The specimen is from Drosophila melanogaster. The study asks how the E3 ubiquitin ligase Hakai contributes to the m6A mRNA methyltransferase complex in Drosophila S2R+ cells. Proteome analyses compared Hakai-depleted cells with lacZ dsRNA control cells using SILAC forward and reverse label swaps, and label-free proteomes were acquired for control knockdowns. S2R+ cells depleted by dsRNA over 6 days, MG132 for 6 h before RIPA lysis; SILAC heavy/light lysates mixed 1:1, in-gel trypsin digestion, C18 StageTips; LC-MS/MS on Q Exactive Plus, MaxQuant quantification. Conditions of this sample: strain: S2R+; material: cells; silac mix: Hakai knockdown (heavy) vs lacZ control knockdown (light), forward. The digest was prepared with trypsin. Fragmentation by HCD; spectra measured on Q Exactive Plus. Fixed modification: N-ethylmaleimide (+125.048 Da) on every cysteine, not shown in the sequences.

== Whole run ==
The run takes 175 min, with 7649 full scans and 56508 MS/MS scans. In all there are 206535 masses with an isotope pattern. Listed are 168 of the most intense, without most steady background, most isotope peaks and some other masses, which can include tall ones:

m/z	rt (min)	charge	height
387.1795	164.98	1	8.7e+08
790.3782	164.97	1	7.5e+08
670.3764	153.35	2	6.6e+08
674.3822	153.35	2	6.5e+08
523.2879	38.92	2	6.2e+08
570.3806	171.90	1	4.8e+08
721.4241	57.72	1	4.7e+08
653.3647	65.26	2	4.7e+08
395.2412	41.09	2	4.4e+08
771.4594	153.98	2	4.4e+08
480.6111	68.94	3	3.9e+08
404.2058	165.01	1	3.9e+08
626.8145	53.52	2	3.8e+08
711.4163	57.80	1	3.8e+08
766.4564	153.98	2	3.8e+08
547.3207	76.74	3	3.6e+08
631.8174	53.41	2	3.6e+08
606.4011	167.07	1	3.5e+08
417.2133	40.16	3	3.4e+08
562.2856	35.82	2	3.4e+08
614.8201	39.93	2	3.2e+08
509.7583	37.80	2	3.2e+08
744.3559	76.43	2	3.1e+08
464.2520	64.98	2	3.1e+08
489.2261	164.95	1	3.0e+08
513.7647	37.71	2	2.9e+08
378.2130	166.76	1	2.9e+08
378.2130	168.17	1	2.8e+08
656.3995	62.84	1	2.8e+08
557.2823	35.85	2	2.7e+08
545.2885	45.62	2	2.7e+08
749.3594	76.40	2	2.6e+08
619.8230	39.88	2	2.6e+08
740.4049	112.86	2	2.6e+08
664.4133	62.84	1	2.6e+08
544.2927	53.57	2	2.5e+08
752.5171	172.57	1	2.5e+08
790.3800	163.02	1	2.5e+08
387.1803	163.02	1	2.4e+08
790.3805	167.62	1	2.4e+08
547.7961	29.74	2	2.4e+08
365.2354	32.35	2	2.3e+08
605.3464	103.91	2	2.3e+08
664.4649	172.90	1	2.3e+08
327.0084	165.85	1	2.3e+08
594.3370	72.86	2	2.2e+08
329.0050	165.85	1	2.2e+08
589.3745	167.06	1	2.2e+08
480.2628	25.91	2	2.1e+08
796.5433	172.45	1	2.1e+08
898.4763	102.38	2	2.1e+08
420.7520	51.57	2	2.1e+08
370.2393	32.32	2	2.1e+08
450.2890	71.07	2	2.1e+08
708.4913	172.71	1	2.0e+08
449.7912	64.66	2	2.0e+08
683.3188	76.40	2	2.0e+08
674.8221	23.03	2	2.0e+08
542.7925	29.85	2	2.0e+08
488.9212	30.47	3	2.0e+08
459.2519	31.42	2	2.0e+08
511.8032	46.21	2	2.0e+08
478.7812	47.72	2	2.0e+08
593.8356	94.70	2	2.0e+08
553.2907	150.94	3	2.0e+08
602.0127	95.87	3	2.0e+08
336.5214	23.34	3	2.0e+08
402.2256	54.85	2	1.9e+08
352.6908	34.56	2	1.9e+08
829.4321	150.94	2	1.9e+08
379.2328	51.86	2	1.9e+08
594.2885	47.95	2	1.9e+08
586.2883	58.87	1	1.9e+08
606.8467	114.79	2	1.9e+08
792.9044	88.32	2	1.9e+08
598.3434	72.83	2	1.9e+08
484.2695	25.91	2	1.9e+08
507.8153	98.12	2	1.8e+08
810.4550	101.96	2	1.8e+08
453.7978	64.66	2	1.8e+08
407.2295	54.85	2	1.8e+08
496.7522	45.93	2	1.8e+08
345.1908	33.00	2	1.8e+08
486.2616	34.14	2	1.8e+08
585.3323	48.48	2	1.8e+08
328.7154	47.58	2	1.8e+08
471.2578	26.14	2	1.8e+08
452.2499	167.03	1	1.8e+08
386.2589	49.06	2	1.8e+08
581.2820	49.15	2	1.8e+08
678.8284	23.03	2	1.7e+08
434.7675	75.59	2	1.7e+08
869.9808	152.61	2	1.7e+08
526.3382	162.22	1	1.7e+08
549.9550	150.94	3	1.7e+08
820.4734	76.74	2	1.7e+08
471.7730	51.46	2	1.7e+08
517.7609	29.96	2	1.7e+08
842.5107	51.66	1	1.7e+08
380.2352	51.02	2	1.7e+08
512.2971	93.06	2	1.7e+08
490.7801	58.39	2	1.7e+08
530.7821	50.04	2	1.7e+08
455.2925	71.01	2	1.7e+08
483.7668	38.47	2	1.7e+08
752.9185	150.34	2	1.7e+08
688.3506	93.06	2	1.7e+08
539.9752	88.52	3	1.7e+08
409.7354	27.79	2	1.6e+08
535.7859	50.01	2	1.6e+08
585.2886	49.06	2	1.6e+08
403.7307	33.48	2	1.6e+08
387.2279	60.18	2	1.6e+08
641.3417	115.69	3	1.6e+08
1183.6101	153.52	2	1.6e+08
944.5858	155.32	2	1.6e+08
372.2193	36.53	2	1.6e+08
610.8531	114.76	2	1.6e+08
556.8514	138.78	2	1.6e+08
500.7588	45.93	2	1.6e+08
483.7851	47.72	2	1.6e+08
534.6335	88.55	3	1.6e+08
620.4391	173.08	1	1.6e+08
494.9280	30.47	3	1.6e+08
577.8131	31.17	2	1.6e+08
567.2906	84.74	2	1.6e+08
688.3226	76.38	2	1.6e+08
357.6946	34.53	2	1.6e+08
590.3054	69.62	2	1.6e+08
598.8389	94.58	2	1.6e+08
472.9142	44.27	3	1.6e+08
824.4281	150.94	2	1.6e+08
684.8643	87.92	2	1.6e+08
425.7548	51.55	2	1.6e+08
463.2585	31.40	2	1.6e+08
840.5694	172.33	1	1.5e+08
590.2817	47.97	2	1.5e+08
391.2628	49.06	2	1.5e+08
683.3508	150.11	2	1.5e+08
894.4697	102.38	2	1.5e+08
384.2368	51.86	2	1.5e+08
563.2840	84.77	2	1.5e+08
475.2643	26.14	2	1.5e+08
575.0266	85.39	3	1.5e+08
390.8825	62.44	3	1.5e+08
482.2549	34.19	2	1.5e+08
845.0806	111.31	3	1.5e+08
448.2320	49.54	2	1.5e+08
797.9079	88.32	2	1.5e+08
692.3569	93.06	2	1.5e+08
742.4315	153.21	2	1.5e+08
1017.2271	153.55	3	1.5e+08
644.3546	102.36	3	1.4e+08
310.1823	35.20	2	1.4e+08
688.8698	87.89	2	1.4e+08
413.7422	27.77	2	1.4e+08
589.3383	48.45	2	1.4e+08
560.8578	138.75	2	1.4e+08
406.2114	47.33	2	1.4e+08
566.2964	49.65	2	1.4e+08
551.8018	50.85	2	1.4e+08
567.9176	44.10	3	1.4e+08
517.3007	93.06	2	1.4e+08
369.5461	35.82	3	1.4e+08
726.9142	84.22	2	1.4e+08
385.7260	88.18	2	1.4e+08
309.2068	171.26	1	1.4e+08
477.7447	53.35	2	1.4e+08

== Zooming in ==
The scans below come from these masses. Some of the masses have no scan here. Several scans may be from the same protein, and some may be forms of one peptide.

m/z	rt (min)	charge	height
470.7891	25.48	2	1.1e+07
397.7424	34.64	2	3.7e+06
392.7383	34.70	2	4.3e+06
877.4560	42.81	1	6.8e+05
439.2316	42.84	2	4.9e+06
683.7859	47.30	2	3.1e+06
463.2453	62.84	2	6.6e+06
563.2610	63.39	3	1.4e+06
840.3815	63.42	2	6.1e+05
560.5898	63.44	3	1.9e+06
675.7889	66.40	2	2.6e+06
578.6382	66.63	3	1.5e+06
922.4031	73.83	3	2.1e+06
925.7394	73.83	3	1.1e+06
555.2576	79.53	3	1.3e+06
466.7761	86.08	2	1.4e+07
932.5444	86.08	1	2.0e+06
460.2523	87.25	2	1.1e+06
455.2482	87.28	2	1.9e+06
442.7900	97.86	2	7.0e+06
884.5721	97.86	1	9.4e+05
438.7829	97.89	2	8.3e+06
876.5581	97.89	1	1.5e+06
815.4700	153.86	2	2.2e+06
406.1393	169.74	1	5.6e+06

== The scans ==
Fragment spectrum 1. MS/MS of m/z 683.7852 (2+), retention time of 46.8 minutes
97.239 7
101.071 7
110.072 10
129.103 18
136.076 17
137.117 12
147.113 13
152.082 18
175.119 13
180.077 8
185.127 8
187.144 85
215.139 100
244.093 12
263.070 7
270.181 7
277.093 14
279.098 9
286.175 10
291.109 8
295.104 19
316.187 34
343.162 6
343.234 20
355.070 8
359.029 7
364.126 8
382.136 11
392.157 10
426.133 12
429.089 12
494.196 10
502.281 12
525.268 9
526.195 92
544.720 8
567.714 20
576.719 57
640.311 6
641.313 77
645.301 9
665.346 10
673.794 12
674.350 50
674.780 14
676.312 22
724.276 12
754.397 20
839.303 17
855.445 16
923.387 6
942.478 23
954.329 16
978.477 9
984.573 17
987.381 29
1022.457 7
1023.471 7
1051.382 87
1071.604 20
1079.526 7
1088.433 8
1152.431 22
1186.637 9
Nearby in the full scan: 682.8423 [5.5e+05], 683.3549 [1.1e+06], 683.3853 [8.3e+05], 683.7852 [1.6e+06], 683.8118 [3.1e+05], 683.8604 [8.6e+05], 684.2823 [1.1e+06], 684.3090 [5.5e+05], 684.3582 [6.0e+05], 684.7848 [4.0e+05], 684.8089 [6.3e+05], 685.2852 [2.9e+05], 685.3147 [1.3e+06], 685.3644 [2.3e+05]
Fragment matches: 175.119 [y1+ +R] | 724.276 [y5+] | 839.303 [y6+ +D] | 954.329 [y7+ +D] | 1051.382 [y8+ +P] | 526.195 [y8++] | 1152.431 [y9+ +T] | 576.719 [y9++] | 215.139 [b2+ +TL] | 316.187 [b3+ +T] | 987.381 [y8-CH4SO+] | 494.196 [y8-CH4SO++] | 1088.433 [y9-CH4SO+] | 544.720 [y9-CH4SO++] | 567.714 [y9-H2O++] | 187.144 [a2+] | 674.780 [prec-H2O++]
Peptide matches:
#1 TLTPDDSSM(+15.99)CR, firm
From: Uncharacterized protein, isoform D (CG14308, Q9VE69)

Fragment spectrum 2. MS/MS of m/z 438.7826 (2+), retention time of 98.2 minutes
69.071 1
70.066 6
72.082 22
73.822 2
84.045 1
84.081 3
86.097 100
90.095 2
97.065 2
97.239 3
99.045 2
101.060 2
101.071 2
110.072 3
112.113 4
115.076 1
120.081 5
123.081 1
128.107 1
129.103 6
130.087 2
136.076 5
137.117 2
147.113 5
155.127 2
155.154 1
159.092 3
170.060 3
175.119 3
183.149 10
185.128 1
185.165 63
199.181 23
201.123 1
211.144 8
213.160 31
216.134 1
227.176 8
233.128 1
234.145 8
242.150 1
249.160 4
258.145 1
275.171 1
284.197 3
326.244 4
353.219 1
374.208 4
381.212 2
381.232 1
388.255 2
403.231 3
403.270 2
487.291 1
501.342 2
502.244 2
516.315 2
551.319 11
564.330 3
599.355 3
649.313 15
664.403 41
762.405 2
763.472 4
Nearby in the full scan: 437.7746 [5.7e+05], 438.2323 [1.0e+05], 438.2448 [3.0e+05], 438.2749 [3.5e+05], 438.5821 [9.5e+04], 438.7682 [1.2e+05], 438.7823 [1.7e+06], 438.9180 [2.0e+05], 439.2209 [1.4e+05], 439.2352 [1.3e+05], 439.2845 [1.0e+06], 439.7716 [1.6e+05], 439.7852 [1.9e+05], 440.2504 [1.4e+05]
Fragment matches: 147.113 [y1+ +K] | 234.145 [y2+ +S] | 381.212 [y3+ +F] | 551.319 [y5+ +IG] | 664.403 [y6+ +L] | 763.472 [y7+ +V] | 213.160 [b2+ +LV] | 326.244 [b3+ +L] | 129.103 [y1-H2O+] | 130.087 [y1-NH3+] | 216.134 [y2-H2O+] | 185.165 [a2+] | 199.181 [int. LI-CO] | 227.176 [int. LI] | 284.197 [int. LIG] | 72.082 [imm V] | 84.081 [imm K-NH3] | 86.097 [imm L/I] | 120.081 [imm F]
Peptide matches:
#1 LVLIGFSK, firm
From: Uncharacterized protein, isoform D (CG14308, Q9VE69)

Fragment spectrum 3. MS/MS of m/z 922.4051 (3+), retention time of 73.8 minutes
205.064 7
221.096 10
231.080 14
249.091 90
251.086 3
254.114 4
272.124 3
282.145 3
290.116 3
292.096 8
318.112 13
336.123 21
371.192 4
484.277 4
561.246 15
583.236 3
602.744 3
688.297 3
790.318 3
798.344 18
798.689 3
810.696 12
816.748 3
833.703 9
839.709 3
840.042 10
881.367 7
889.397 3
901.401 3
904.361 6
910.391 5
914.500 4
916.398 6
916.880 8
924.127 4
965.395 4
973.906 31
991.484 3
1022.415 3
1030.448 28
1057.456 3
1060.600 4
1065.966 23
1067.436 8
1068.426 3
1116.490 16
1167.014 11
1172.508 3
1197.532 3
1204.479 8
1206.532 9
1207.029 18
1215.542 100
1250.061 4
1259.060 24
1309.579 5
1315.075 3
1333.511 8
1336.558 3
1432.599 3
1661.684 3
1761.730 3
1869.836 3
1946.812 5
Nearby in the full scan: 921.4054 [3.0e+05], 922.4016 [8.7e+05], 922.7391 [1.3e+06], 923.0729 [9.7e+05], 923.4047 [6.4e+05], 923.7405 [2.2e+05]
Fragment matches: 561.246 [y4+] | 790.318 [y6+ +ND] | 904.361 [y7+ +N] | 1204.479 [y9+ +HY] | 602.744 [y9++] | 1333.511 [y10+ +E] | 1432.599 [y11+ +V] | 1761.730 [y14+ +TNN] | 881.367 [y14++] | 916.880 [y15++ +A] | 1946.812 [y16+ +N] | 973.906 [y16++] | 1030.448 [y17++ +I] | 1065.966 [y18++ +A] | 1116.490 [y19++ +T] | 1167.014 [y20++ +T] | 1215.542 [y21++ +P] | 810.696 [y21+++] | 1259.060 [y22++ +S] | 839.709 [y22+++] | 1309.579 [y23++ +T] | 249.091 [b2+ +M(+15.99)T] | 336.123 [b3+ +S] | 272.124 [y4-H2O++] | 965.395 [y16-NH3++] | 1057.456 [y18-NH3++] | 1206.532 [y21-H2O++] | 1207.029 [y21-NH3++] | 1250.061 [y22-H2O++] | 231.080 [b2-H2O+] | 318.112 [b3-H2O+] | 688.297 [b7-H2O+] | 221.096 [a2+] | 916.398 [prec-H2O+++] | 371.192 [int. PTTA] | 484.277 [int. PTTAI]
Peptide matches:
#1 M(+15.99)TSPTTAINATNNVEHYNNDCGTR, firm
From: Uncharacterized protein, isoform D (CG14308, Q9VE69)

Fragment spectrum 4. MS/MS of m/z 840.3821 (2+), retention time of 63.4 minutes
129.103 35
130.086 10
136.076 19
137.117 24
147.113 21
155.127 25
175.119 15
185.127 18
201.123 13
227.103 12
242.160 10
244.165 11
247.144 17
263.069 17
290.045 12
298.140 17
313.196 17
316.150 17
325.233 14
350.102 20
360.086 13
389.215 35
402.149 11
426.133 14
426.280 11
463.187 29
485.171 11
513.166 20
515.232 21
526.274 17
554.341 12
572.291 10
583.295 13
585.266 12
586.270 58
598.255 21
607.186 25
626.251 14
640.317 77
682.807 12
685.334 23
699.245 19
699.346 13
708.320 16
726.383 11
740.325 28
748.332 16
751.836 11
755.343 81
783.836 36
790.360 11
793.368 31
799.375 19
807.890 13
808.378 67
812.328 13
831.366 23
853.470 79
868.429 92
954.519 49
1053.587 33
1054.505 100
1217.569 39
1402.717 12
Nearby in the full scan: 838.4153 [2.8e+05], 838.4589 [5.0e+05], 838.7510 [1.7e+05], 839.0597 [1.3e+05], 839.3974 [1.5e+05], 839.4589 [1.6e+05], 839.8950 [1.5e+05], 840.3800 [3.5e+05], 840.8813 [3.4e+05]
Fragment matches: 147.113 [y1+ +K] | 389.215 [y4+ +GGQ] | 526.274 [y5+ +H] | 583.295 [y6+ +G] | 640.317 [y7+ +G] | 755.343 [y8+ +D] | 868.429 [y9+ +L] | 1054.505 [y10+ +W] | 1217.569 [y11+ +Y] | 682.807 [y12++ +M(+15.99)] | 740.325 [y13++ +D] | 783.836 [y14++ +S] | 201.123 [b2+ +IS] | 316.150 [b3+ +D] | 463.187 [b4+ +M(+15.99)] | 626.251 [b5+ +Y] | 812.328 [b6+ +W] | 129.103 [y1-H2O+] | 130.086 [y1-NH3+] | 708.320 [y13-CH4SO++] | 751.836 [y14-CH4SO++] | 298.140 [b3-H2O+] | 748.332 [b6-CH4SO+] | 598.255 [a5+] | 808.378 [prec-CH4SO++] | 831.366 [prec-H2O++] | 263.069 [int. DM(+15.99)] | 350.102 [int. SDM(+15.99)] | 426.133 [int. DM(+15.99)Y] | 513.166 [int. SDM(+15.99)Y] | 136.076 [imm Y]
Peptide matches:
#1 ISDM(+15.99)YWLDGGHGGQK, firm
From: Uncharacterized protein, isoform D (CG14308, Q9VE69)

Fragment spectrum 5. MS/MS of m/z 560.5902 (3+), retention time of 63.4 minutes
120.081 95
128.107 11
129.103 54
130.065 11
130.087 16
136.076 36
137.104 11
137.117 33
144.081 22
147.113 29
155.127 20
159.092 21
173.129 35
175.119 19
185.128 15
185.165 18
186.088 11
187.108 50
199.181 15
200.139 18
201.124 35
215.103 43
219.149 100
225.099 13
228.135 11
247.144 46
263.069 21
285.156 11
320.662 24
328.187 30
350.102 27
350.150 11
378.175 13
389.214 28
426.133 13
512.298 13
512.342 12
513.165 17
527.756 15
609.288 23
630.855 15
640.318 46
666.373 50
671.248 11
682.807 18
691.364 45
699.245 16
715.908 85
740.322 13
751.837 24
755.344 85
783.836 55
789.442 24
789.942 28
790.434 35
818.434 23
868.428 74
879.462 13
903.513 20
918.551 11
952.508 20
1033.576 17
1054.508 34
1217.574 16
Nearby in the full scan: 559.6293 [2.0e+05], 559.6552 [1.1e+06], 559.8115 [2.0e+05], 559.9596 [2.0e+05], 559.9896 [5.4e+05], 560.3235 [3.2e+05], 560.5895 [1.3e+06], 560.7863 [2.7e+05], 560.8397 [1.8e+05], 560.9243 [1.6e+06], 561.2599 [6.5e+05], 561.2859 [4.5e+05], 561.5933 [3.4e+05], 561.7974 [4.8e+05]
Same neutral mass as scan 4, in a different charge state and at about the same time. Recurring here: that scan's y7+, y8+, y9+, y10+, y11+, y12++, y13++ and y14++.
Fragment matches: 147.113 [y1+ +K] | 389.214 [y4+ +GGQ] | 640.318 [y7+ +GGH] | 320.662 [y7++] | 755.344 [y8+ +D] | 378.175 [y8++] | 868.428 [y9+ +L] | 1054.508 [y10+ +W] | 527.756 [y10++] | 1217.574 [y11+ +Y] | 609.288 [y11++] | 682.807 [y12++ +M(+15.99)] | 740.322 [y13++ +D] | 783.836 [y14++ +S] | 201.124 [b2+ +IS] | 129.103 [y1-H2O+] | 130.087 [y1-NH3+] | 751.837 [y14-CH4SO++] | 173.129 [a2+] | 350.102 [int. SDM(+15.99)] | 426.133 [int. DM(+15.99)Y] | 513.165 [int. SDM(+15.99)Y] | 136.076 [imm Y] | 159.092 [imm W]
Peptide matches:
#1 ISDM(+15.99)YWLDGGHGGQK, firm
From: Uncharacterized protein, isoform D (CG14308, Q9VE69)

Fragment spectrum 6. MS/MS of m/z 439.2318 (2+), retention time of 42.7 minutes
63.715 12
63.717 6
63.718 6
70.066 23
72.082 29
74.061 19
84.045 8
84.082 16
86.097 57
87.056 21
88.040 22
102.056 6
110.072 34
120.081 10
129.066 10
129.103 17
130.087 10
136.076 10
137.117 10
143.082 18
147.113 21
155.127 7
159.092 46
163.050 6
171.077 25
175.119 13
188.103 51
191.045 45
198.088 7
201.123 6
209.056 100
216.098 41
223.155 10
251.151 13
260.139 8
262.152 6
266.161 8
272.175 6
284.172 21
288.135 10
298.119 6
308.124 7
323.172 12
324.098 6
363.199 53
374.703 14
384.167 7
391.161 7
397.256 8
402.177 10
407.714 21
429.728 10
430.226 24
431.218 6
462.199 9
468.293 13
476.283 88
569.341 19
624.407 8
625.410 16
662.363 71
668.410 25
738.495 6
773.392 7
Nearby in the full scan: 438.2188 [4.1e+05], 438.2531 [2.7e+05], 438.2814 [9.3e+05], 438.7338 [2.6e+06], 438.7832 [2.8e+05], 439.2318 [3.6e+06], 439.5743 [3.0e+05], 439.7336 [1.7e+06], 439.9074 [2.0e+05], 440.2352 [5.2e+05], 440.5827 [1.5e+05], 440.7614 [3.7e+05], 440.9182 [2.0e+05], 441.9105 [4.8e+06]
Fragment matches: 175.119 [y1+ +R] | 262.152 [y2+ +S] | 363.199 [y3+ +T] | 476.283 [y4+ +I] | 662.363 [y5+ +W] | 216.098 [b2+ +NT] | 402.177 [b3+ +W] | 323.172 [y5-NH3++] | 198.088 [b2-H2O+] | 384.167 [b3-H2O+] | 87.056 [a1+] | 188.103 [a2+] | 430.226 [prec-H2O++] | 260.139 [int. TW-CO] | 288.135 [int. TW] | 74.061 [imm T] | 86.097 [imm L/I] | 159.092 [imm W]
Peptide matches:
#1 NTWITSR, firm
From: Uncharacterized protein, isoform D (CG14308, Q9VE69)

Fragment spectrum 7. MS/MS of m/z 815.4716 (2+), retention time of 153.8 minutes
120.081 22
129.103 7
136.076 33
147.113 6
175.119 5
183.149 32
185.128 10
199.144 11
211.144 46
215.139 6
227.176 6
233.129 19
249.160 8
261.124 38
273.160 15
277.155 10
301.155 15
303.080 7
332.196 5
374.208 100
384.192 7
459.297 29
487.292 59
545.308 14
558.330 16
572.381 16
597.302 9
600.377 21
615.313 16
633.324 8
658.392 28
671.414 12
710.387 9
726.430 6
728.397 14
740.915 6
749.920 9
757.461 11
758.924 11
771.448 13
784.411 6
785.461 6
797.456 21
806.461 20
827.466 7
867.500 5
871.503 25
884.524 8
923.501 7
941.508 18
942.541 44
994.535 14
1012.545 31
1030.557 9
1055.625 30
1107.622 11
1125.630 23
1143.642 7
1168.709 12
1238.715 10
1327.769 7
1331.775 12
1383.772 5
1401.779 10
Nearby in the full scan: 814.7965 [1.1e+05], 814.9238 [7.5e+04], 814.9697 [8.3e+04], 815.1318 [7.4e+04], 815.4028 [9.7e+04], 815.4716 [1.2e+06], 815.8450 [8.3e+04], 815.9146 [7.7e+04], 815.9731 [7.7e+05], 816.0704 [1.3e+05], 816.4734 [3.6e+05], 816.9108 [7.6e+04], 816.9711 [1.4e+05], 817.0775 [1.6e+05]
Fragment matches: 147.113 [y1+ +K] | 633.324 [y5+] | 1030.557 [y9+] | 1143.642 [y10+ +L] | 487.292 [b5+] | 600.377 [b6+ +L] | 785.461 [b8+ +QG] | 884.524 [b9+ +V] | 129.103 [y1-H2O+] | 615.313 [y5-H2O+] | 728.397 [y6-H2O+] | 827.466 [y7-H2O+] | 1012.545 [y9-H2O+] | 1125.630 [y10-H2O+] | 771.448 [y14-NH3++] | 867.500 [b9-NH3+] | 459.297 [a5+] | 572.381 [a6+] | 757.461 [a8+] | 806.461 [prec-H2O++]
Peptide matches:
#1 AKLSSLQGVLDNTRK, speculative
From: Sarcolemmal membrane-associated protein (CG17494-RB, B5RJH6), if the peptide is right

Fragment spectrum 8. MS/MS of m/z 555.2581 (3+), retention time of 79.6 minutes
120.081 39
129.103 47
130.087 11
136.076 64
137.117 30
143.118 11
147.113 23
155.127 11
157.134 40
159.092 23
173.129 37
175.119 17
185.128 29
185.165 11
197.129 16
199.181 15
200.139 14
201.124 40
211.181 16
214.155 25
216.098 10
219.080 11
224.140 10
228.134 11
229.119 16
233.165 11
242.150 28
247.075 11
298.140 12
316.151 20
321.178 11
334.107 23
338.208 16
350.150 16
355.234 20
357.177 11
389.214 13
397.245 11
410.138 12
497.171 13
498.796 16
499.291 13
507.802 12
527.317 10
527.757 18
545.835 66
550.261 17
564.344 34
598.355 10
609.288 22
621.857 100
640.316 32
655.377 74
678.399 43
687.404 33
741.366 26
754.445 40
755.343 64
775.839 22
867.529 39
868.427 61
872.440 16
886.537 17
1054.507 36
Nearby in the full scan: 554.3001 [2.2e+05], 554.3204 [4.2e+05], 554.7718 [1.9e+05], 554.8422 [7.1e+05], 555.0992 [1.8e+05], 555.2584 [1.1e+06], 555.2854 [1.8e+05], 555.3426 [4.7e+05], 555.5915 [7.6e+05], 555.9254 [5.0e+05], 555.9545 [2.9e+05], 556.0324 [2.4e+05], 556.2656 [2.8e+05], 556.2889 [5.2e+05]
Against scan 5, this peptide measures about 16.00 Da lighter. The peaks in common include scan 5's y1+, y4+, y7+, y8+, y9+, y10+, y10++ and y11++. Shifted by that mass, divided by the ion's charge: scan 5's y14++ to 775.839.
Fragment matches: 147.113 [y1+ +K] | 389.214 [y4+ +GGQ] | 640.316 [y7+ +GGH] | 755.343 [y8+ +D] | 868.427 [y9+ +L] | 1054.507 [y10+ +W] | 527.757 [y10++] | 609.288 [y11++ +Y] | 775.839 [y14++ +SDM] | 201.124 [b2+ +IS] | 316.151 [b3+ +D] | 129.103 [y1-H2O+] | 130.087 [y1-NH3+] | 298.140 [b3-H2O+] | 173.129 [a2+] | 334.107 [int. SDM] | 410.138 [int. DMY] | 497.171 [int. SDMY] | 136.076 [imm Y] | 159.092 [imm W]
Peptide matches:
#1 ISDMYWLDGGHGGQK, firm
From: Uncharacterized protein, isoform D (CG14308, Q9VE69)

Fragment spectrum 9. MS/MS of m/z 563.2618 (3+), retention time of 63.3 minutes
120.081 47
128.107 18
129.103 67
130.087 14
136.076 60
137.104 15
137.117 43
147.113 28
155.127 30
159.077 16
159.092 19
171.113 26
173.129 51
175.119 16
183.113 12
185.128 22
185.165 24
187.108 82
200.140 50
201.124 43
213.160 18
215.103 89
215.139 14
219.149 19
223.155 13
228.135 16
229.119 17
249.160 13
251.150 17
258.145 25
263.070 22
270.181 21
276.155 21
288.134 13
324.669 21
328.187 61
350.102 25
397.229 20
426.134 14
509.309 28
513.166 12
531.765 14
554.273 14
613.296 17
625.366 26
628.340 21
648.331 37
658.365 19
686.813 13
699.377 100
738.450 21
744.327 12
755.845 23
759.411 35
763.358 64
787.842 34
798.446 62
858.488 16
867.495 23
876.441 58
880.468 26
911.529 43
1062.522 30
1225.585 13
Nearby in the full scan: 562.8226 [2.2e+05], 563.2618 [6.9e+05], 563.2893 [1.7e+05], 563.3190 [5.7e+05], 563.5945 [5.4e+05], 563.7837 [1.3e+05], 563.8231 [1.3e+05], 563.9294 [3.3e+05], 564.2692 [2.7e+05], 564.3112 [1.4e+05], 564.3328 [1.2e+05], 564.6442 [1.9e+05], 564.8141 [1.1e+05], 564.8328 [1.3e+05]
Against scan 4, this peptide measures about 8.01 Da heavier. Shared peaks include scan 4's b2+. Shifted by that mass: scan 4's y1+ to 155.127, y4+ to 397.229, y7+ to 648.331, y8+ to 763.358, y9+ to 876.441.
Fragment matches: 155.127 [y1+ +K(+8.01)] | 397.229 [y4+ +GGQ] | 648.331 [y7+ +GGH] | 324.669 [y7++] | 763.358 [y8+ +D] | 876.441 [y9+ +L] | 1062.522 [y10+ +W] | 531.765 [y10++] | 1225.585 [y11+ +Y] | 613.296 [y11++] | 686.813 [y12++ +M(+15.99)] | 744.327 [y13++ +D] | 787.842 [y14++ +S] | 201.124 [b2+ +IS] | 137.117 [y1-H2O+] | 755.845 [y14-CH4SO++] | 183.113 [b2-H2O+] | 173.129 [a2+] | 350.102 [int. SDM(+15.99)] | 426.134 [int. DM(+15.99)Y] | 513.166 [int. SDM(+15.99)Y] | 136.076 [imm Y] | 159.092 [imm W]
Peptide matches:
#1 ISDM(+15.99)YWLDGGHGGQK(+8.01), firm
From: Uncharacterized protein, isoform D (CG14308, Q9VE69)

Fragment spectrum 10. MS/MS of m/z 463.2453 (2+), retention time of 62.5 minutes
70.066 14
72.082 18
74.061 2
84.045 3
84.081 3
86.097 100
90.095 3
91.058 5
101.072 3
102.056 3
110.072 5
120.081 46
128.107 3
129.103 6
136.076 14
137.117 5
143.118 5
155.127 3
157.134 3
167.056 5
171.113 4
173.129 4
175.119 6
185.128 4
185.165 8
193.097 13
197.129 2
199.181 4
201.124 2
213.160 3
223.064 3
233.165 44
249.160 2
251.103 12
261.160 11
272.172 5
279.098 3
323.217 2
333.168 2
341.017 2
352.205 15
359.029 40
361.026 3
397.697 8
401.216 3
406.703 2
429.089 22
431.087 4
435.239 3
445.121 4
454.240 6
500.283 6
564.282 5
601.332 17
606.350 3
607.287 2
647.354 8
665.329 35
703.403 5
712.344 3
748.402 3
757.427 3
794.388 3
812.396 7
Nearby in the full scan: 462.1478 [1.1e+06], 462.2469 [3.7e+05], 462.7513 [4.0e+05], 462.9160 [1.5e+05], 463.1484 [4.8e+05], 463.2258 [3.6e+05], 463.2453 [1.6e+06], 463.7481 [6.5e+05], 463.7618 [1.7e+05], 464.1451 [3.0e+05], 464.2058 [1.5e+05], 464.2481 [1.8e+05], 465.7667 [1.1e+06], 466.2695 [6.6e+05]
Fragment matches: 175.119 [y1+ +R] | 435.239 [y3+ +M(+15.99)L] | 564.282 [y4+ +E] | 665.329 [y5+ +T] | 333.168 [y5++] | 812.396 [y6+ +F] | 406.703 [y6++] | 261.160 [b2+ +LF] | 500.283 [y4-CH4SO+] | 601.332 [y5-CH4SO+] | 748.402 [y6-CH4SO+] | 794.388 [y6-H2O+] | 397.697 [y6-H2O++] | 233.165 [a2+] | 454.240 [prec-H2O++] | 74.061 [imm T] | 84.045 [imm E-H2O] | 86.097 [imm L/I] | 102.056 [imm E] | 120.081 [imm F]
Peptide matches:
#1 LFTEM(+15.99)LR, firm
From: Uncharacterized protein, isoform D (CG14308, Q9VE69)

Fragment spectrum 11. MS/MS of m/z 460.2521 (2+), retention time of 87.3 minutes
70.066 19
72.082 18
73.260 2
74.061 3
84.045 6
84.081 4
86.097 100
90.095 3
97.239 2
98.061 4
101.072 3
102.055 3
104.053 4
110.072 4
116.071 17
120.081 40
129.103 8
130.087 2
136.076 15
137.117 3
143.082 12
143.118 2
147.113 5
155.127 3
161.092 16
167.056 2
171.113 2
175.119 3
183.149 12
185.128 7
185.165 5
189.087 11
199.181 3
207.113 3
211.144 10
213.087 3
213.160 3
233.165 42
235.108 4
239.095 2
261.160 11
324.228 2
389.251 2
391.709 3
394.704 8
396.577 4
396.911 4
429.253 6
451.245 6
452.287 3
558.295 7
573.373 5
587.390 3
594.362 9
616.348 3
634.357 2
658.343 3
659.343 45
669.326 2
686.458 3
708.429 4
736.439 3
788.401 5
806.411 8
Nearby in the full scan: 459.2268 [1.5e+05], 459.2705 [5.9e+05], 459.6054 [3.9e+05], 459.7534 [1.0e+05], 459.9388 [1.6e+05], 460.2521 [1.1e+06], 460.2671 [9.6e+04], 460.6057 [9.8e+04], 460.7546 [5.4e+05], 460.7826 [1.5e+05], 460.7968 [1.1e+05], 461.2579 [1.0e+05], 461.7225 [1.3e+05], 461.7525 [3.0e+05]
Relative to scan 10, this peptide measures about 5.99 Da lighter. Recurring here: scan 10's b2+. Moved by the same mass: that scan's y3+ to 429.253, y4+ to 558.295, y5+ to 659.343, y6+ to 806.411.
Fragment matches: 185.128 [y1+ +R(+10.01)] | 429.253 [y3+ +ML] | 558.295 [y4+ +E] | 659.343 [y5+ +T] | 806.411 [y6+ +F] | 261.160 [b2+ +LF] | 788.401 [y6-H2O+] | 394.704 [y6-H2O++] | 233.165 [a2+] | 451.245 [prec-H2O++] | 74.061 [imm T] | 84.045 [imm E-H2O] | 86.097 [imm L/I] | 102.055 [imm E] | 104.053 [imm M] | 120.081 [imm F]
Peptide matches:
#1 LFTEMLR(+10.01), firm
From: Uncharacterized protein, isoform D (CG14308, Q9VE69)

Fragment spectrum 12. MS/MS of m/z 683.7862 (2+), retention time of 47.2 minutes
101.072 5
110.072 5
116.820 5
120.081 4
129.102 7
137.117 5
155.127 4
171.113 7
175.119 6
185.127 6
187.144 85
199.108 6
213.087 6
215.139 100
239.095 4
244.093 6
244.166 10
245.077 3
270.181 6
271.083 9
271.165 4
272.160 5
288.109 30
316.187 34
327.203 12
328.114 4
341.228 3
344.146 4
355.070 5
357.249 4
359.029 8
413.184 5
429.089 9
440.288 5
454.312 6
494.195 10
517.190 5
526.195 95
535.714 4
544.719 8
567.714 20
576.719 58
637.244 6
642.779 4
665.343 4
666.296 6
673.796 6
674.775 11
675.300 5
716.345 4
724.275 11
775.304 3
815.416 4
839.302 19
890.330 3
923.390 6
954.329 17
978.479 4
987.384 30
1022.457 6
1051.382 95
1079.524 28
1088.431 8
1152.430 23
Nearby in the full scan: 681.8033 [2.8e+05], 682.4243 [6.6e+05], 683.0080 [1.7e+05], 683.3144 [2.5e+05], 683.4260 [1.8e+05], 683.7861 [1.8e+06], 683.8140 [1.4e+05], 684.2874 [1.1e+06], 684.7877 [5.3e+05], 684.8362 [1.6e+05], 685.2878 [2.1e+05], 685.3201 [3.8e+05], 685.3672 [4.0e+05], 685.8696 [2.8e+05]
The same precursor as scan 1 and at about the same time. Recurring here: scan 1's y1+, y5+, y6+, y7+, y8+, y8++, y9+ and y9++.
Fragment matches: 175.119 [y1+ +R] | 637.244 [y4+ +SM(+15.99)C] | 724.275 [y5+ +S] | 839.302 [y6+ +D] | 954.329 [y7+ +D] | 1051.382 [y8+ +P] | 526.195 [y8++] | 1152.430 [y9+ +T] | 576.719 [y9++] | 215.139 [b2+ +TL] | 316.187 [b3+ +T] | 775.304 [y6-CH4SO+] | 890.330 [y7-CH4SO+] | 987.384 [y8-CH4SO+] | 494.195 [y8-CH4SO++] | 517.190 [y8-H2O++] | 1088.431 [y9-CH4SO+] | 544.719 [y9-CH4SO++] | 567.714 [y9-H2O++] | 187.144 [a2+] | 674.775 [prec-H2O++] | 171.113 [int. TP-CO] | 199.108 [int. TP] | 213.087 [int. PD] | 328.114 [int. PDD]
Peptide matches:
#1 TLTPDDSSM(+15.99)CR, firm
From: Uncharacterized protein, isoform D (CG14308, Q9VE69)

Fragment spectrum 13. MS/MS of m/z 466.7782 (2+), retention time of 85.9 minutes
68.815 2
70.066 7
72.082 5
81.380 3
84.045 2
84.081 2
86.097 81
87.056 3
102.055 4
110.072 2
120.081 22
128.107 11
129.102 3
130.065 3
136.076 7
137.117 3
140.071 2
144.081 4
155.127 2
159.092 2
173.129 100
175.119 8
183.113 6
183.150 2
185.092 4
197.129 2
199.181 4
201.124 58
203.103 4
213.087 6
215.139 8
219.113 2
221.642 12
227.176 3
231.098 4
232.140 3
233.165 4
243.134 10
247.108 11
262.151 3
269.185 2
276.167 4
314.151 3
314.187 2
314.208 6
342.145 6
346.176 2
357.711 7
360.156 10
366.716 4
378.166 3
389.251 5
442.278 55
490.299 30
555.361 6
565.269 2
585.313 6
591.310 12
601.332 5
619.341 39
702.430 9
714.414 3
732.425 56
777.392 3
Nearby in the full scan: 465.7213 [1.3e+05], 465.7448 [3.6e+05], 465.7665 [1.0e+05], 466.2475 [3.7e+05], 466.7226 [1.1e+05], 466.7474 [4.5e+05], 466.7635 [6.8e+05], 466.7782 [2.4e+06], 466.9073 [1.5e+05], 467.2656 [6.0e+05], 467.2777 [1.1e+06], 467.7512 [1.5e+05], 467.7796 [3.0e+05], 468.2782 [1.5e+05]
Fragment matches: 175.119 [y1+ +R] | 276.167 [y2+ +T] | 389.251 [y3+ +L] | 490.299 [y4+ +T] | 619.341 [y5+ +E] | 732.425 [y6+ +L] | 366.716 [y6++] | 201.124 [b2+ +SL] | 314.208 [b3+ +L] | 601.332 [y5-H2O+] | 714.414 [y6-H2O+] | 357.711 [y6-H2O++] | 183.113 [b2-H2O+] | 173.129 [a2+] | 197.129 [int. TL-H2O] | 199.181 [int. LL-CO] | 215.139 [int. TL] | 227.176 [int. LL] | 243.134 [int. LE] | 84.045 [imm E-H2O] | 86.097 [imm L/I] | 102.055 [imm E]
Peptide matches:
#1 SLLETLTR, good
From: Uncharacterized protein, isoform D (CG14308, Q9VE69)
Looks chimeric with: ETFLPIGR, 2+, precursor 466.76. Ions: 231.098 [b2+] | 232.140 [y2+] | 378.166 [b3+] | 442.278 [y4+] | 555.361 [y5+] | 702.430 [y6+]

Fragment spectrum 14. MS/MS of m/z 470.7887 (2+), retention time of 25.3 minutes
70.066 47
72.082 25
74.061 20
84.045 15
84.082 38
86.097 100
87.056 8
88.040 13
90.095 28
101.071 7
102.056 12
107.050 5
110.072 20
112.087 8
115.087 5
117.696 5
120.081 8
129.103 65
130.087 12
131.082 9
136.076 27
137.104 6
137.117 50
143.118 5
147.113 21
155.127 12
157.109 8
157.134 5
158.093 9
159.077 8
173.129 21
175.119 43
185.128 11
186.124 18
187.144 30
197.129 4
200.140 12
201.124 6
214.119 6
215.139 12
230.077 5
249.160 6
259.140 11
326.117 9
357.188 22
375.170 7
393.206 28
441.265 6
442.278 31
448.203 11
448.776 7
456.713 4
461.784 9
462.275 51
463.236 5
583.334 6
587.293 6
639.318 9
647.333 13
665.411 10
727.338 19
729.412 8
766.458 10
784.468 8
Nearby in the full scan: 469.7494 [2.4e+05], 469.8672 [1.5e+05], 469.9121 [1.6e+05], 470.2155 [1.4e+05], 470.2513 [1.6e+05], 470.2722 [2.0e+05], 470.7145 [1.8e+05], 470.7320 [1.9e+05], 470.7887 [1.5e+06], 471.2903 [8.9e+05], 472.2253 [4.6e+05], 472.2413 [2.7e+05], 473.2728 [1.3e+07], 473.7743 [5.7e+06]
Fragment matches: 175.119 [y1+ +R] | 784.468 [y7+] | 665.411 [b6+] | 766.458 [b7+ +T] | 157.109 [y1-H2O+] | 158.093 [y1-NH3+] | 259.140 [y2-NH3+] | 461.784 [prec-H2O++] | 462.275 [prec-NH3++] | 70.066 [imm P] | 74.061 [imm T] | 86.097 [imm L/I] | 87.056 [imm N] | 112.087 [imm R-NH3]
Peptide matches:
#1 RLNAPITR, tentative
From: Uncharacterized protein, isoform D (CG14308, Q9VE69), if the peptide is right

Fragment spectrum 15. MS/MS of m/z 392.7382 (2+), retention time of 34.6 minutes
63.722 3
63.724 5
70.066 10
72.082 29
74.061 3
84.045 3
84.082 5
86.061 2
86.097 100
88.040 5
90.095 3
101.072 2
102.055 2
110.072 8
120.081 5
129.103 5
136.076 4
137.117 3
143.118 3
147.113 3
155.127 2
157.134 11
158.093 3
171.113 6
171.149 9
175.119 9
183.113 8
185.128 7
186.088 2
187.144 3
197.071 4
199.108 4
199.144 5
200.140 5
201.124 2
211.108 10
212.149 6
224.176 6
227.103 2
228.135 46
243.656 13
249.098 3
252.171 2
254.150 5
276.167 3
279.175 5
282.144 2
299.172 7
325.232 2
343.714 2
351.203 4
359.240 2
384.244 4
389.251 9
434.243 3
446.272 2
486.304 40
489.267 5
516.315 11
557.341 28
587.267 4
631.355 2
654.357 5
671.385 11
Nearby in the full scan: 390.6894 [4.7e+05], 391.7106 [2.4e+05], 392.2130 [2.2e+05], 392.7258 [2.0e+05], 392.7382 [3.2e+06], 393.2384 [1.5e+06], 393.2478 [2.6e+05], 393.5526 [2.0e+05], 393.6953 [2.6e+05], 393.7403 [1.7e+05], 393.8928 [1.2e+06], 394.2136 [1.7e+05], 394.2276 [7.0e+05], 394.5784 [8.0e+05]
Fragment matches: 175.119 [y1+ +R] | 276.167 [y2+ +T] | 389.251 [y3+ +I] | 486.304 [y4+ +P] | 243.656 [y4++] | 557.341 [y5+ +A] | 279.175 [y5++] | 671.385 [y6+ +N] | 228.135 [b2+ +LN] | 299.172 [b3+ +A] | 158.093 [y1-NH3+] | 654.357 [y6-NH3+] | 211.108 [b2-NH3+] | 282.144 [b3-NH3+] | 200.140 [a2+] | 186.088 [int. NA] | 70.066 [imm P] | 74.061 [imm T] | 86.097 [imm L/I]
Peptide matches:
#1 LNAPITR, good
From: Uncharacterized protein, isoform D (CG14308, Q9VE69)

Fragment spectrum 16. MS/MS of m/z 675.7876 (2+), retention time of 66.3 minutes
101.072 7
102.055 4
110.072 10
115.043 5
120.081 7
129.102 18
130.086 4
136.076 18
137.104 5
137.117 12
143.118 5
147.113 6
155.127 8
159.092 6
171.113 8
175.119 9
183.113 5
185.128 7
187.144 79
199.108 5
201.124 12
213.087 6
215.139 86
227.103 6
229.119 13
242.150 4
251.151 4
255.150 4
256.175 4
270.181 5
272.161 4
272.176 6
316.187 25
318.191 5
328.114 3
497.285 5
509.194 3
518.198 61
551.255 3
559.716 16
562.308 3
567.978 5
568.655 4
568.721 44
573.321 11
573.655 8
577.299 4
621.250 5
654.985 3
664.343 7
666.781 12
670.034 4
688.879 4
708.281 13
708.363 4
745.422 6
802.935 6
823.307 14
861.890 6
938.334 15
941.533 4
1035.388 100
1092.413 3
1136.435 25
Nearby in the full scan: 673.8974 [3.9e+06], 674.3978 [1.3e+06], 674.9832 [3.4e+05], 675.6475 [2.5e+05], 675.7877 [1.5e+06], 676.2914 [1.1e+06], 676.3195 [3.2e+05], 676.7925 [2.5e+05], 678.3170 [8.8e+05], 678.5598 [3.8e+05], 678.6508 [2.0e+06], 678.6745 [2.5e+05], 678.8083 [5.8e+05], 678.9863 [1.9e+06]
Relative to scan 1, the neutral mass is about 16.00 Da lighter. The peaks in common include scan 1's b2+, b3+ and y1+. Shifted by that mass, divided by the ion's charge: that scan's y5+ to 708.281, y6+ to 823.307, y7+ to 938.334, y8+ to 1035.388, y8++ to 518.198.
Fragment matches: 175.119 [y1+ +R] | 621.250 [y4+ +SMC] | 708.281 [y5+ +S] | 823.307 [y6+ +D] | 938.334 [y7+ +D] | 1035.388 [y8+ +P] | 518.198 [y8++] | 1136.435 [y9+ +T] | 568.721 [y9++] | 215.139 [b2+ +TL] | 316.187 [b3+ +T] | 509.194 [y8-H2O++] | 559.716 [y9-H2O++] | 187.144 [a2+] | 666.781 [prec-H2O++] | 171.113 [int. TP-CO] | 199.108 [int. TP] | 213.087 [int. PD] | 328.114 [int. PDD]
Peptide matches:
#1 TLTPDDSSMCR, firm
From: Uncharacterized protein, isoform D (CG14308, Q9VE69)

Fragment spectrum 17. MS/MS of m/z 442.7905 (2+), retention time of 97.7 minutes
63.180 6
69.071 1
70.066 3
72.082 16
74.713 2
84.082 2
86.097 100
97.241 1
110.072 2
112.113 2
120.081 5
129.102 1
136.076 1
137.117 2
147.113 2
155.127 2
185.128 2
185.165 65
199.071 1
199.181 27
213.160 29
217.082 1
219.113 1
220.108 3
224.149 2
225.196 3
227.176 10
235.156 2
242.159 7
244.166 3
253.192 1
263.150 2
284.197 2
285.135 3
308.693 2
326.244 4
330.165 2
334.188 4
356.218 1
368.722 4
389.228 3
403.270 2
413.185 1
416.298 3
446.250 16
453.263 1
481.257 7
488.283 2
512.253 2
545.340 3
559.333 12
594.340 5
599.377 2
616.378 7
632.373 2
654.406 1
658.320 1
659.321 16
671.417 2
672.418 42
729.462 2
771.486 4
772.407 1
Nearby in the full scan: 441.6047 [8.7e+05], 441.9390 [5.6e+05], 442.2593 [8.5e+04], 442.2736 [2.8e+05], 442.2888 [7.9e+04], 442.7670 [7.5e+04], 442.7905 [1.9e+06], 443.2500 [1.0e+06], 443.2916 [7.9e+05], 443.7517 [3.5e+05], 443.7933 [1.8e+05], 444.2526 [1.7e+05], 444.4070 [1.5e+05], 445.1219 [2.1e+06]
Against scan 2, this peptide measures about 8.02 Da heavier. Recurring here: that scan's b2+ and b3+. Shifted by that mass: scan 2's y1+ to 155.127, y2+ to 242.159, y3+ to 389.228, y5+ to 559.333, y6+ to 672.418.
Fragment matches: 155.127 [y1+ +K(+8.01)] | 242.159 [y2+ +S] | 389.228 [y3+ +F] | 446.250 [y4+ +G] | 559.333 [y5+ +I] | 672.418 [y6+ +L] | 771.486 [y7+ +V] | 213.160 [b2+ +LV] | 326.244 [b3+ +L] | 137.117 [y1-H2O+] | 224.149 [y2-H2O+] | 654.406 [y6-H2O+] | 185.165 [a2+] | 199.181 [int. LI-CO] | 227.176 [int. LI] | 284.197 [int. LIG] | 72.082 [imm V] | 86.097 [imm L/I] | 120.081 [imm F]
Peptide matches:
#1 LVLIGFSK(+8.01), firm
From: Uncharacterized protein, isoform D (CG14308, Q9VE69)

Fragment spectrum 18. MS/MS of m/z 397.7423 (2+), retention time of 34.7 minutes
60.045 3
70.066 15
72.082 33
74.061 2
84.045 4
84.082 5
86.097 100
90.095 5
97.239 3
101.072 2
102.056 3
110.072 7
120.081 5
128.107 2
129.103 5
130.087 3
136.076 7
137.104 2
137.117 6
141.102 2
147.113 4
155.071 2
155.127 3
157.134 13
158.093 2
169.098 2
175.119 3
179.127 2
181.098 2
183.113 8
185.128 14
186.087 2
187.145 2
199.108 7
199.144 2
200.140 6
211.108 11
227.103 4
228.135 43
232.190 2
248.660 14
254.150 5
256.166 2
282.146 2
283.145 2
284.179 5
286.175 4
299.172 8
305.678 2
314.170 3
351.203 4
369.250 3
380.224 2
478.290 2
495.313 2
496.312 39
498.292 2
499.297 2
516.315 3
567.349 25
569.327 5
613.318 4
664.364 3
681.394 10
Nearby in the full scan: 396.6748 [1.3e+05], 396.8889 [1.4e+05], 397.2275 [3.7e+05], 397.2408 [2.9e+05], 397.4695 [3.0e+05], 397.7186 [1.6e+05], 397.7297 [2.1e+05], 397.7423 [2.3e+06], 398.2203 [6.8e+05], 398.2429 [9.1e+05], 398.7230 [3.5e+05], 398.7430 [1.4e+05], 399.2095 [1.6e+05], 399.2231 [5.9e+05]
Relative to scan 15, this peptide measures about 10.01 Da heavier. Recurring here: that scan's b2+ and b3+. Shifted by that mass, divided by the ion's charge: scan 15's y1+ to 185.128, y2+ to 286.175, y4+ to 496.312, y4++ to 248.660, y5+ to 567.349.
Fragment matches: 185.128 [y1+ +R(+10.01)] | 286.175 [y2+ +T] | 496.312 [y4+ +PI] | 248.660 [y4++] | 567.349 [y5+ +A] | 284.179 [y5++] | 681.394 [y6+ +N] | 228.135 [b2+ +LN] | 299.172 [b3+ +A] | 664.364 [y6-NH3+] | 211.108 [b2-NH3+] | 282.146 [b3-NH3+] | 200.140 [a2+] | 141.102 [int. AP-CO] | 158.093 [int. NA-CO] | 169.098 [int. AP] | 186.087 [int. NA] | 70.066 [imm P] | 74.061 [imm T] | 86.097 [imm L/I]
Peptide matches:
#1 LNAPITR(+10.01), firm
From: Uncharacterized protein, isoform D (CG14308, Q9VE69)

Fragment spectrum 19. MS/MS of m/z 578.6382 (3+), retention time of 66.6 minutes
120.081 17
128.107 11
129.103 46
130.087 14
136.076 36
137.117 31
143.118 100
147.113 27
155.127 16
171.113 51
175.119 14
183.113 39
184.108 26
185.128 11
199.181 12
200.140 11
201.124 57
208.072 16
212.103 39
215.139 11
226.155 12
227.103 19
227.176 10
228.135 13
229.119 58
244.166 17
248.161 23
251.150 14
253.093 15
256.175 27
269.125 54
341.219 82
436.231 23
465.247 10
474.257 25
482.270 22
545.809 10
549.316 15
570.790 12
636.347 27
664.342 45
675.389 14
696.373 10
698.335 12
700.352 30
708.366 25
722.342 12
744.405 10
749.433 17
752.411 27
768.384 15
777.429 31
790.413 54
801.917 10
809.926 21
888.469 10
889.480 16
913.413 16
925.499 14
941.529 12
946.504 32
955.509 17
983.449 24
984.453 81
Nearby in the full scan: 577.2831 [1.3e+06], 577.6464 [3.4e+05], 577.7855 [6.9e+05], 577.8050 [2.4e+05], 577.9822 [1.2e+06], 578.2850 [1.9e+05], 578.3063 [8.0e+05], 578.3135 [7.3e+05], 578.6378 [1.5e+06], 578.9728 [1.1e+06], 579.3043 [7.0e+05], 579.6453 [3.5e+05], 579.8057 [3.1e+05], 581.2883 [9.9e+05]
Fragment matches: -
Peptide matches: no peptide assigned

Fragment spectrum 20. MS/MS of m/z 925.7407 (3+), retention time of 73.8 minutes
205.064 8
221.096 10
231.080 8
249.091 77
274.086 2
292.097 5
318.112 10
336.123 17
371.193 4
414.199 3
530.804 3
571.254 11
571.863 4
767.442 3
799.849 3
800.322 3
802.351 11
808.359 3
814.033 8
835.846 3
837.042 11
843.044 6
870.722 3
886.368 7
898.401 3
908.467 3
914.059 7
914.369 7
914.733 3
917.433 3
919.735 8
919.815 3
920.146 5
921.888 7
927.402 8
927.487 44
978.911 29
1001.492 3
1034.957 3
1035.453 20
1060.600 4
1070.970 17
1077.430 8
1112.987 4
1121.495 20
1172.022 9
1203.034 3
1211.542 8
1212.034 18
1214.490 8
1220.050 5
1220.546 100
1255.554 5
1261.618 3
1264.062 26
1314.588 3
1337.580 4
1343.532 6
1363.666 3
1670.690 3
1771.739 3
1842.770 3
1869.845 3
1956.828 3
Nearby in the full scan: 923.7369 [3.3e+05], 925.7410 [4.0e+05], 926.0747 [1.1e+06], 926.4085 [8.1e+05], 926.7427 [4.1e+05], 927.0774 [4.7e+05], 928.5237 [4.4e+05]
Compared with scan 3, this peptide measures about 10.01 Da heavier. Recurring here: scan 3's b2+ and b3+. Shifted by that mass: scan 3's y4+ to 571.254, y6+ to 800.322, y7+ to 914.369, y9+ to 1214.490, y10+ to 1343.532.
Fragment matches: 571.254 [y4+] | 800.322 [y6+ +ND] | 914.369 [y7+ +N] | 1077.430 [y8+ +Y] | 1214.490 [y9+ +H] | 1343.532 [y10+ +E] | 1670.690 [y13+ +NNV] | 835.846 [y13++] | 1771.739 [y14+ +T] | 886.368 [y14++] | 1842.770 [y15+ +A] | 921.888 [y15++] | 1956.828 [y16+ +N] | 978.911 [y16++] | 1035.453 [y17++ +I] | 1070.970 [y18++ +A] | 1121.495 [y19++ +T] | 1172.022 [y20++ +T] | 1220.546 [y21++ +P] | 814.033 [y21+++] | 1264.062 [y22++ +S] | 843.044 [y22+++] | 1314.588 [y23++ +T] | 249.091 [b2+ +M(+15.99)T] | 336.123 [b3+ +S] | 1112.987 [y19-NH3++] | 1211.542 [y21-H2O++] | 1212.034 [y21-NH3++] | 1255.554 [y22-NH3++] | 231.080 [b2-H2O+] | 318.112 [b3-H2O+] | 221.096 [a2+] | 919.735 [prec-H2O+++] | 371.193 [int. PTTA]
Peptide matches:
#1 M(+15.99)TSPTTAINATNNVEHYNNDCGTR(+10.01), firm
From: Uncharacterized protein, isoform D (CG14308, Q9VE69)

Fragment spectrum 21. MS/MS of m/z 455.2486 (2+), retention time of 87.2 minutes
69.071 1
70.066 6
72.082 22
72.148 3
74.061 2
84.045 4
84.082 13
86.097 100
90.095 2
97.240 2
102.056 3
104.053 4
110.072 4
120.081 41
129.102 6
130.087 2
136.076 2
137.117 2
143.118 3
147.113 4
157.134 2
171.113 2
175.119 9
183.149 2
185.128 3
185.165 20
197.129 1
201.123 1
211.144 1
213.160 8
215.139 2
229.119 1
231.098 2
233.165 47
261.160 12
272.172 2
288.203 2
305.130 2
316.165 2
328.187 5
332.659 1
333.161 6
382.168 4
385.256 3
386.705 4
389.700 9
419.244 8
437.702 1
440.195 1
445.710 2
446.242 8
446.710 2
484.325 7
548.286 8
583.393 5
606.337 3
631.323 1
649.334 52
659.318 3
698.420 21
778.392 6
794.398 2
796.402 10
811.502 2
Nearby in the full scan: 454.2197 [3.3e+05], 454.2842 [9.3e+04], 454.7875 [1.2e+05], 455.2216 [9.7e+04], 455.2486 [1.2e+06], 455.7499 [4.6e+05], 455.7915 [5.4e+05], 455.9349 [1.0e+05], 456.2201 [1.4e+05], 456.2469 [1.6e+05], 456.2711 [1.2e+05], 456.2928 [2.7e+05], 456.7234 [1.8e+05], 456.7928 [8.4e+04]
Against scan 11, this peptide measures about 10.01 Da lighter. Shared peaks include that scan's b2+. Moved by the same mass: scan 11's y1+ to 175.119, y3+ to 419.244, y4+ to 548.286, y5+ to 649.334, y6+ to 796.402.
Fragment matches: 175.119 [y1+ +R] | 288.203 [y2+ +L] | 419.244 [y3+ +M] | 548.286 [y4+ +E] | 649.334 [y5+ +T] | 796.402 [y6+ +F] | 261.160 [b2+ +LF] | 631.323 [y5-H2O+] | 316.165 [y5-H2O++] | 778.392 [y6-H2O+] | 389.700 [y6-H2O++] | 233.165 [a2+] | 446.242 [prec-H2O++] | 231.098 [int. TE] | 74.061 [imm T] | 84.045 [imm E-H2O] | 86.097 [imm L/I] | 102.056 [imm E] | 104.053 [imm M] | 120.081 [imm F]
Peptide matches:
#1 LFTEMLR, firm
From: Uncharacterized protein, isoform D (CG14308, Q9VE69)

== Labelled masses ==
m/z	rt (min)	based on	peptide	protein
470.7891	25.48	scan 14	RLNAPITR (only a guess)	Uncharacterized protein, isoform D (Q9VE69), if the peptide is right
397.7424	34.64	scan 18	LNAPITR(+10.01)	Uncharacterized protein, isoform D (Q9VE69)
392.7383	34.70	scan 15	LNAPITR	Uncharacterized protein, isoform D (Q9VE69)
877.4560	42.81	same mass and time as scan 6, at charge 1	NTWITSR	Uncharacterized protein, isoform D (Q9VE69)
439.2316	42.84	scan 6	NTWITSR	Uncharacterized protein, isoform D (Q9VE69)
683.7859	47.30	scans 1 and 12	TLTPDDSSM(+15.99)CR	Uncharacterized protein, isoform D (Q9VE69)
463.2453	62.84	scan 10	LFTEM(+15.99)LR	Uncharacterized protein, isoform D (Q9VE69)
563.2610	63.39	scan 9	ISDM(+15.99)YWLDGGHGGQK(+8.01)	Uncharacterized protein, isoform D (Q9VE69)
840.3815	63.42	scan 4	ISDM(+15.99)YWLDGGHGGQK	Uncharacterized protein, isoform D (Q9VE69)
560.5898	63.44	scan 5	ISDM(+15.99)YWLDGGHGGQK	Uncharacterized protein, isoform D (Q9VE69)
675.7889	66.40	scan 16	TLTPDDSSMCR	Uncharacterized protein, isoform D (Q9VE69)
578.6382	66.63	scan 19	no label	-
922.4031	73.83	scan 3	M(+15.99)TSPTTAINATNNVEHYNNDCGTR	Uncharacterized protein, isoform D (Q9VE69)
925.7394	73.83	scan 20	M(+15.99)TSPTTAINATNNVEHYNNDCGTR(+10.01)	Uncharacterized protein, isoform D (Q9VE69)
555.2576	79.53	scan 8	ISDMYWLDGGHGGQK	Uncharacterized protein, isoform D (Q9VE69)
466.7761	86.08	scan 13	SLLETLTR	Uncharacterized protein, isoform D (Q9VE69)
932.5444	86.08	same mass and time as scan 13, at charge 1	SLLETLTR	Uncharacterized protein, isoform D (Q9VE69)
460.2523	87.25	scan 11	LFTEMLR(+10.01)	Uncharacterized protein, isoform D (Q9VE69)
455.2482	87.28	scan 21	LFTEMLR	Uncharacterized protein, isoform D (Q9VE69)
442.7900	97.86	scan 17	LVLIGFSK(+8.01)	Uncharacterized protein, isoform D (Q9VE69)
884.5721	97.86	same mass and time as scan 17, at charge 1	LVLIGFSK(+8.01)	Uncharacterized protein, isoform D (Q9VE69)
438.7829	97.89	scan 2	LVLIGFSK	Uncharacterized protein, isoform D (Q9VE69)
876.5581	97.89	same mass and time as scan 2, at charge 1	LVLIGFSK	Uncharacterized protein, isoform D (Q9VE69)
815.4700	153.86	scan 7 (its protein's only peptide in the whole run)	AKLSSLQGVLDNTRK (only a guess)	Sarcolemmal membrane-associated protein (B5RJH6), if the peptide is right (rests on one peptide)
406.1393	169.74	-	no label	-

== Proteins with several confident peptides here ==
- Scans 1, 2, 3, 4, 5, 6, 8, 9, 10, 11, 12, 13, 15, 16, 17, 18, 20 and 21: 8 peptides of Uncharacterized protein, isoform D (CG14308, Q9VE69). These scans cover residues 282-305, 345-352, 369-379, 384-413, 441-447 and 449-455 of its 663 residues. Scan 14 may belong here too.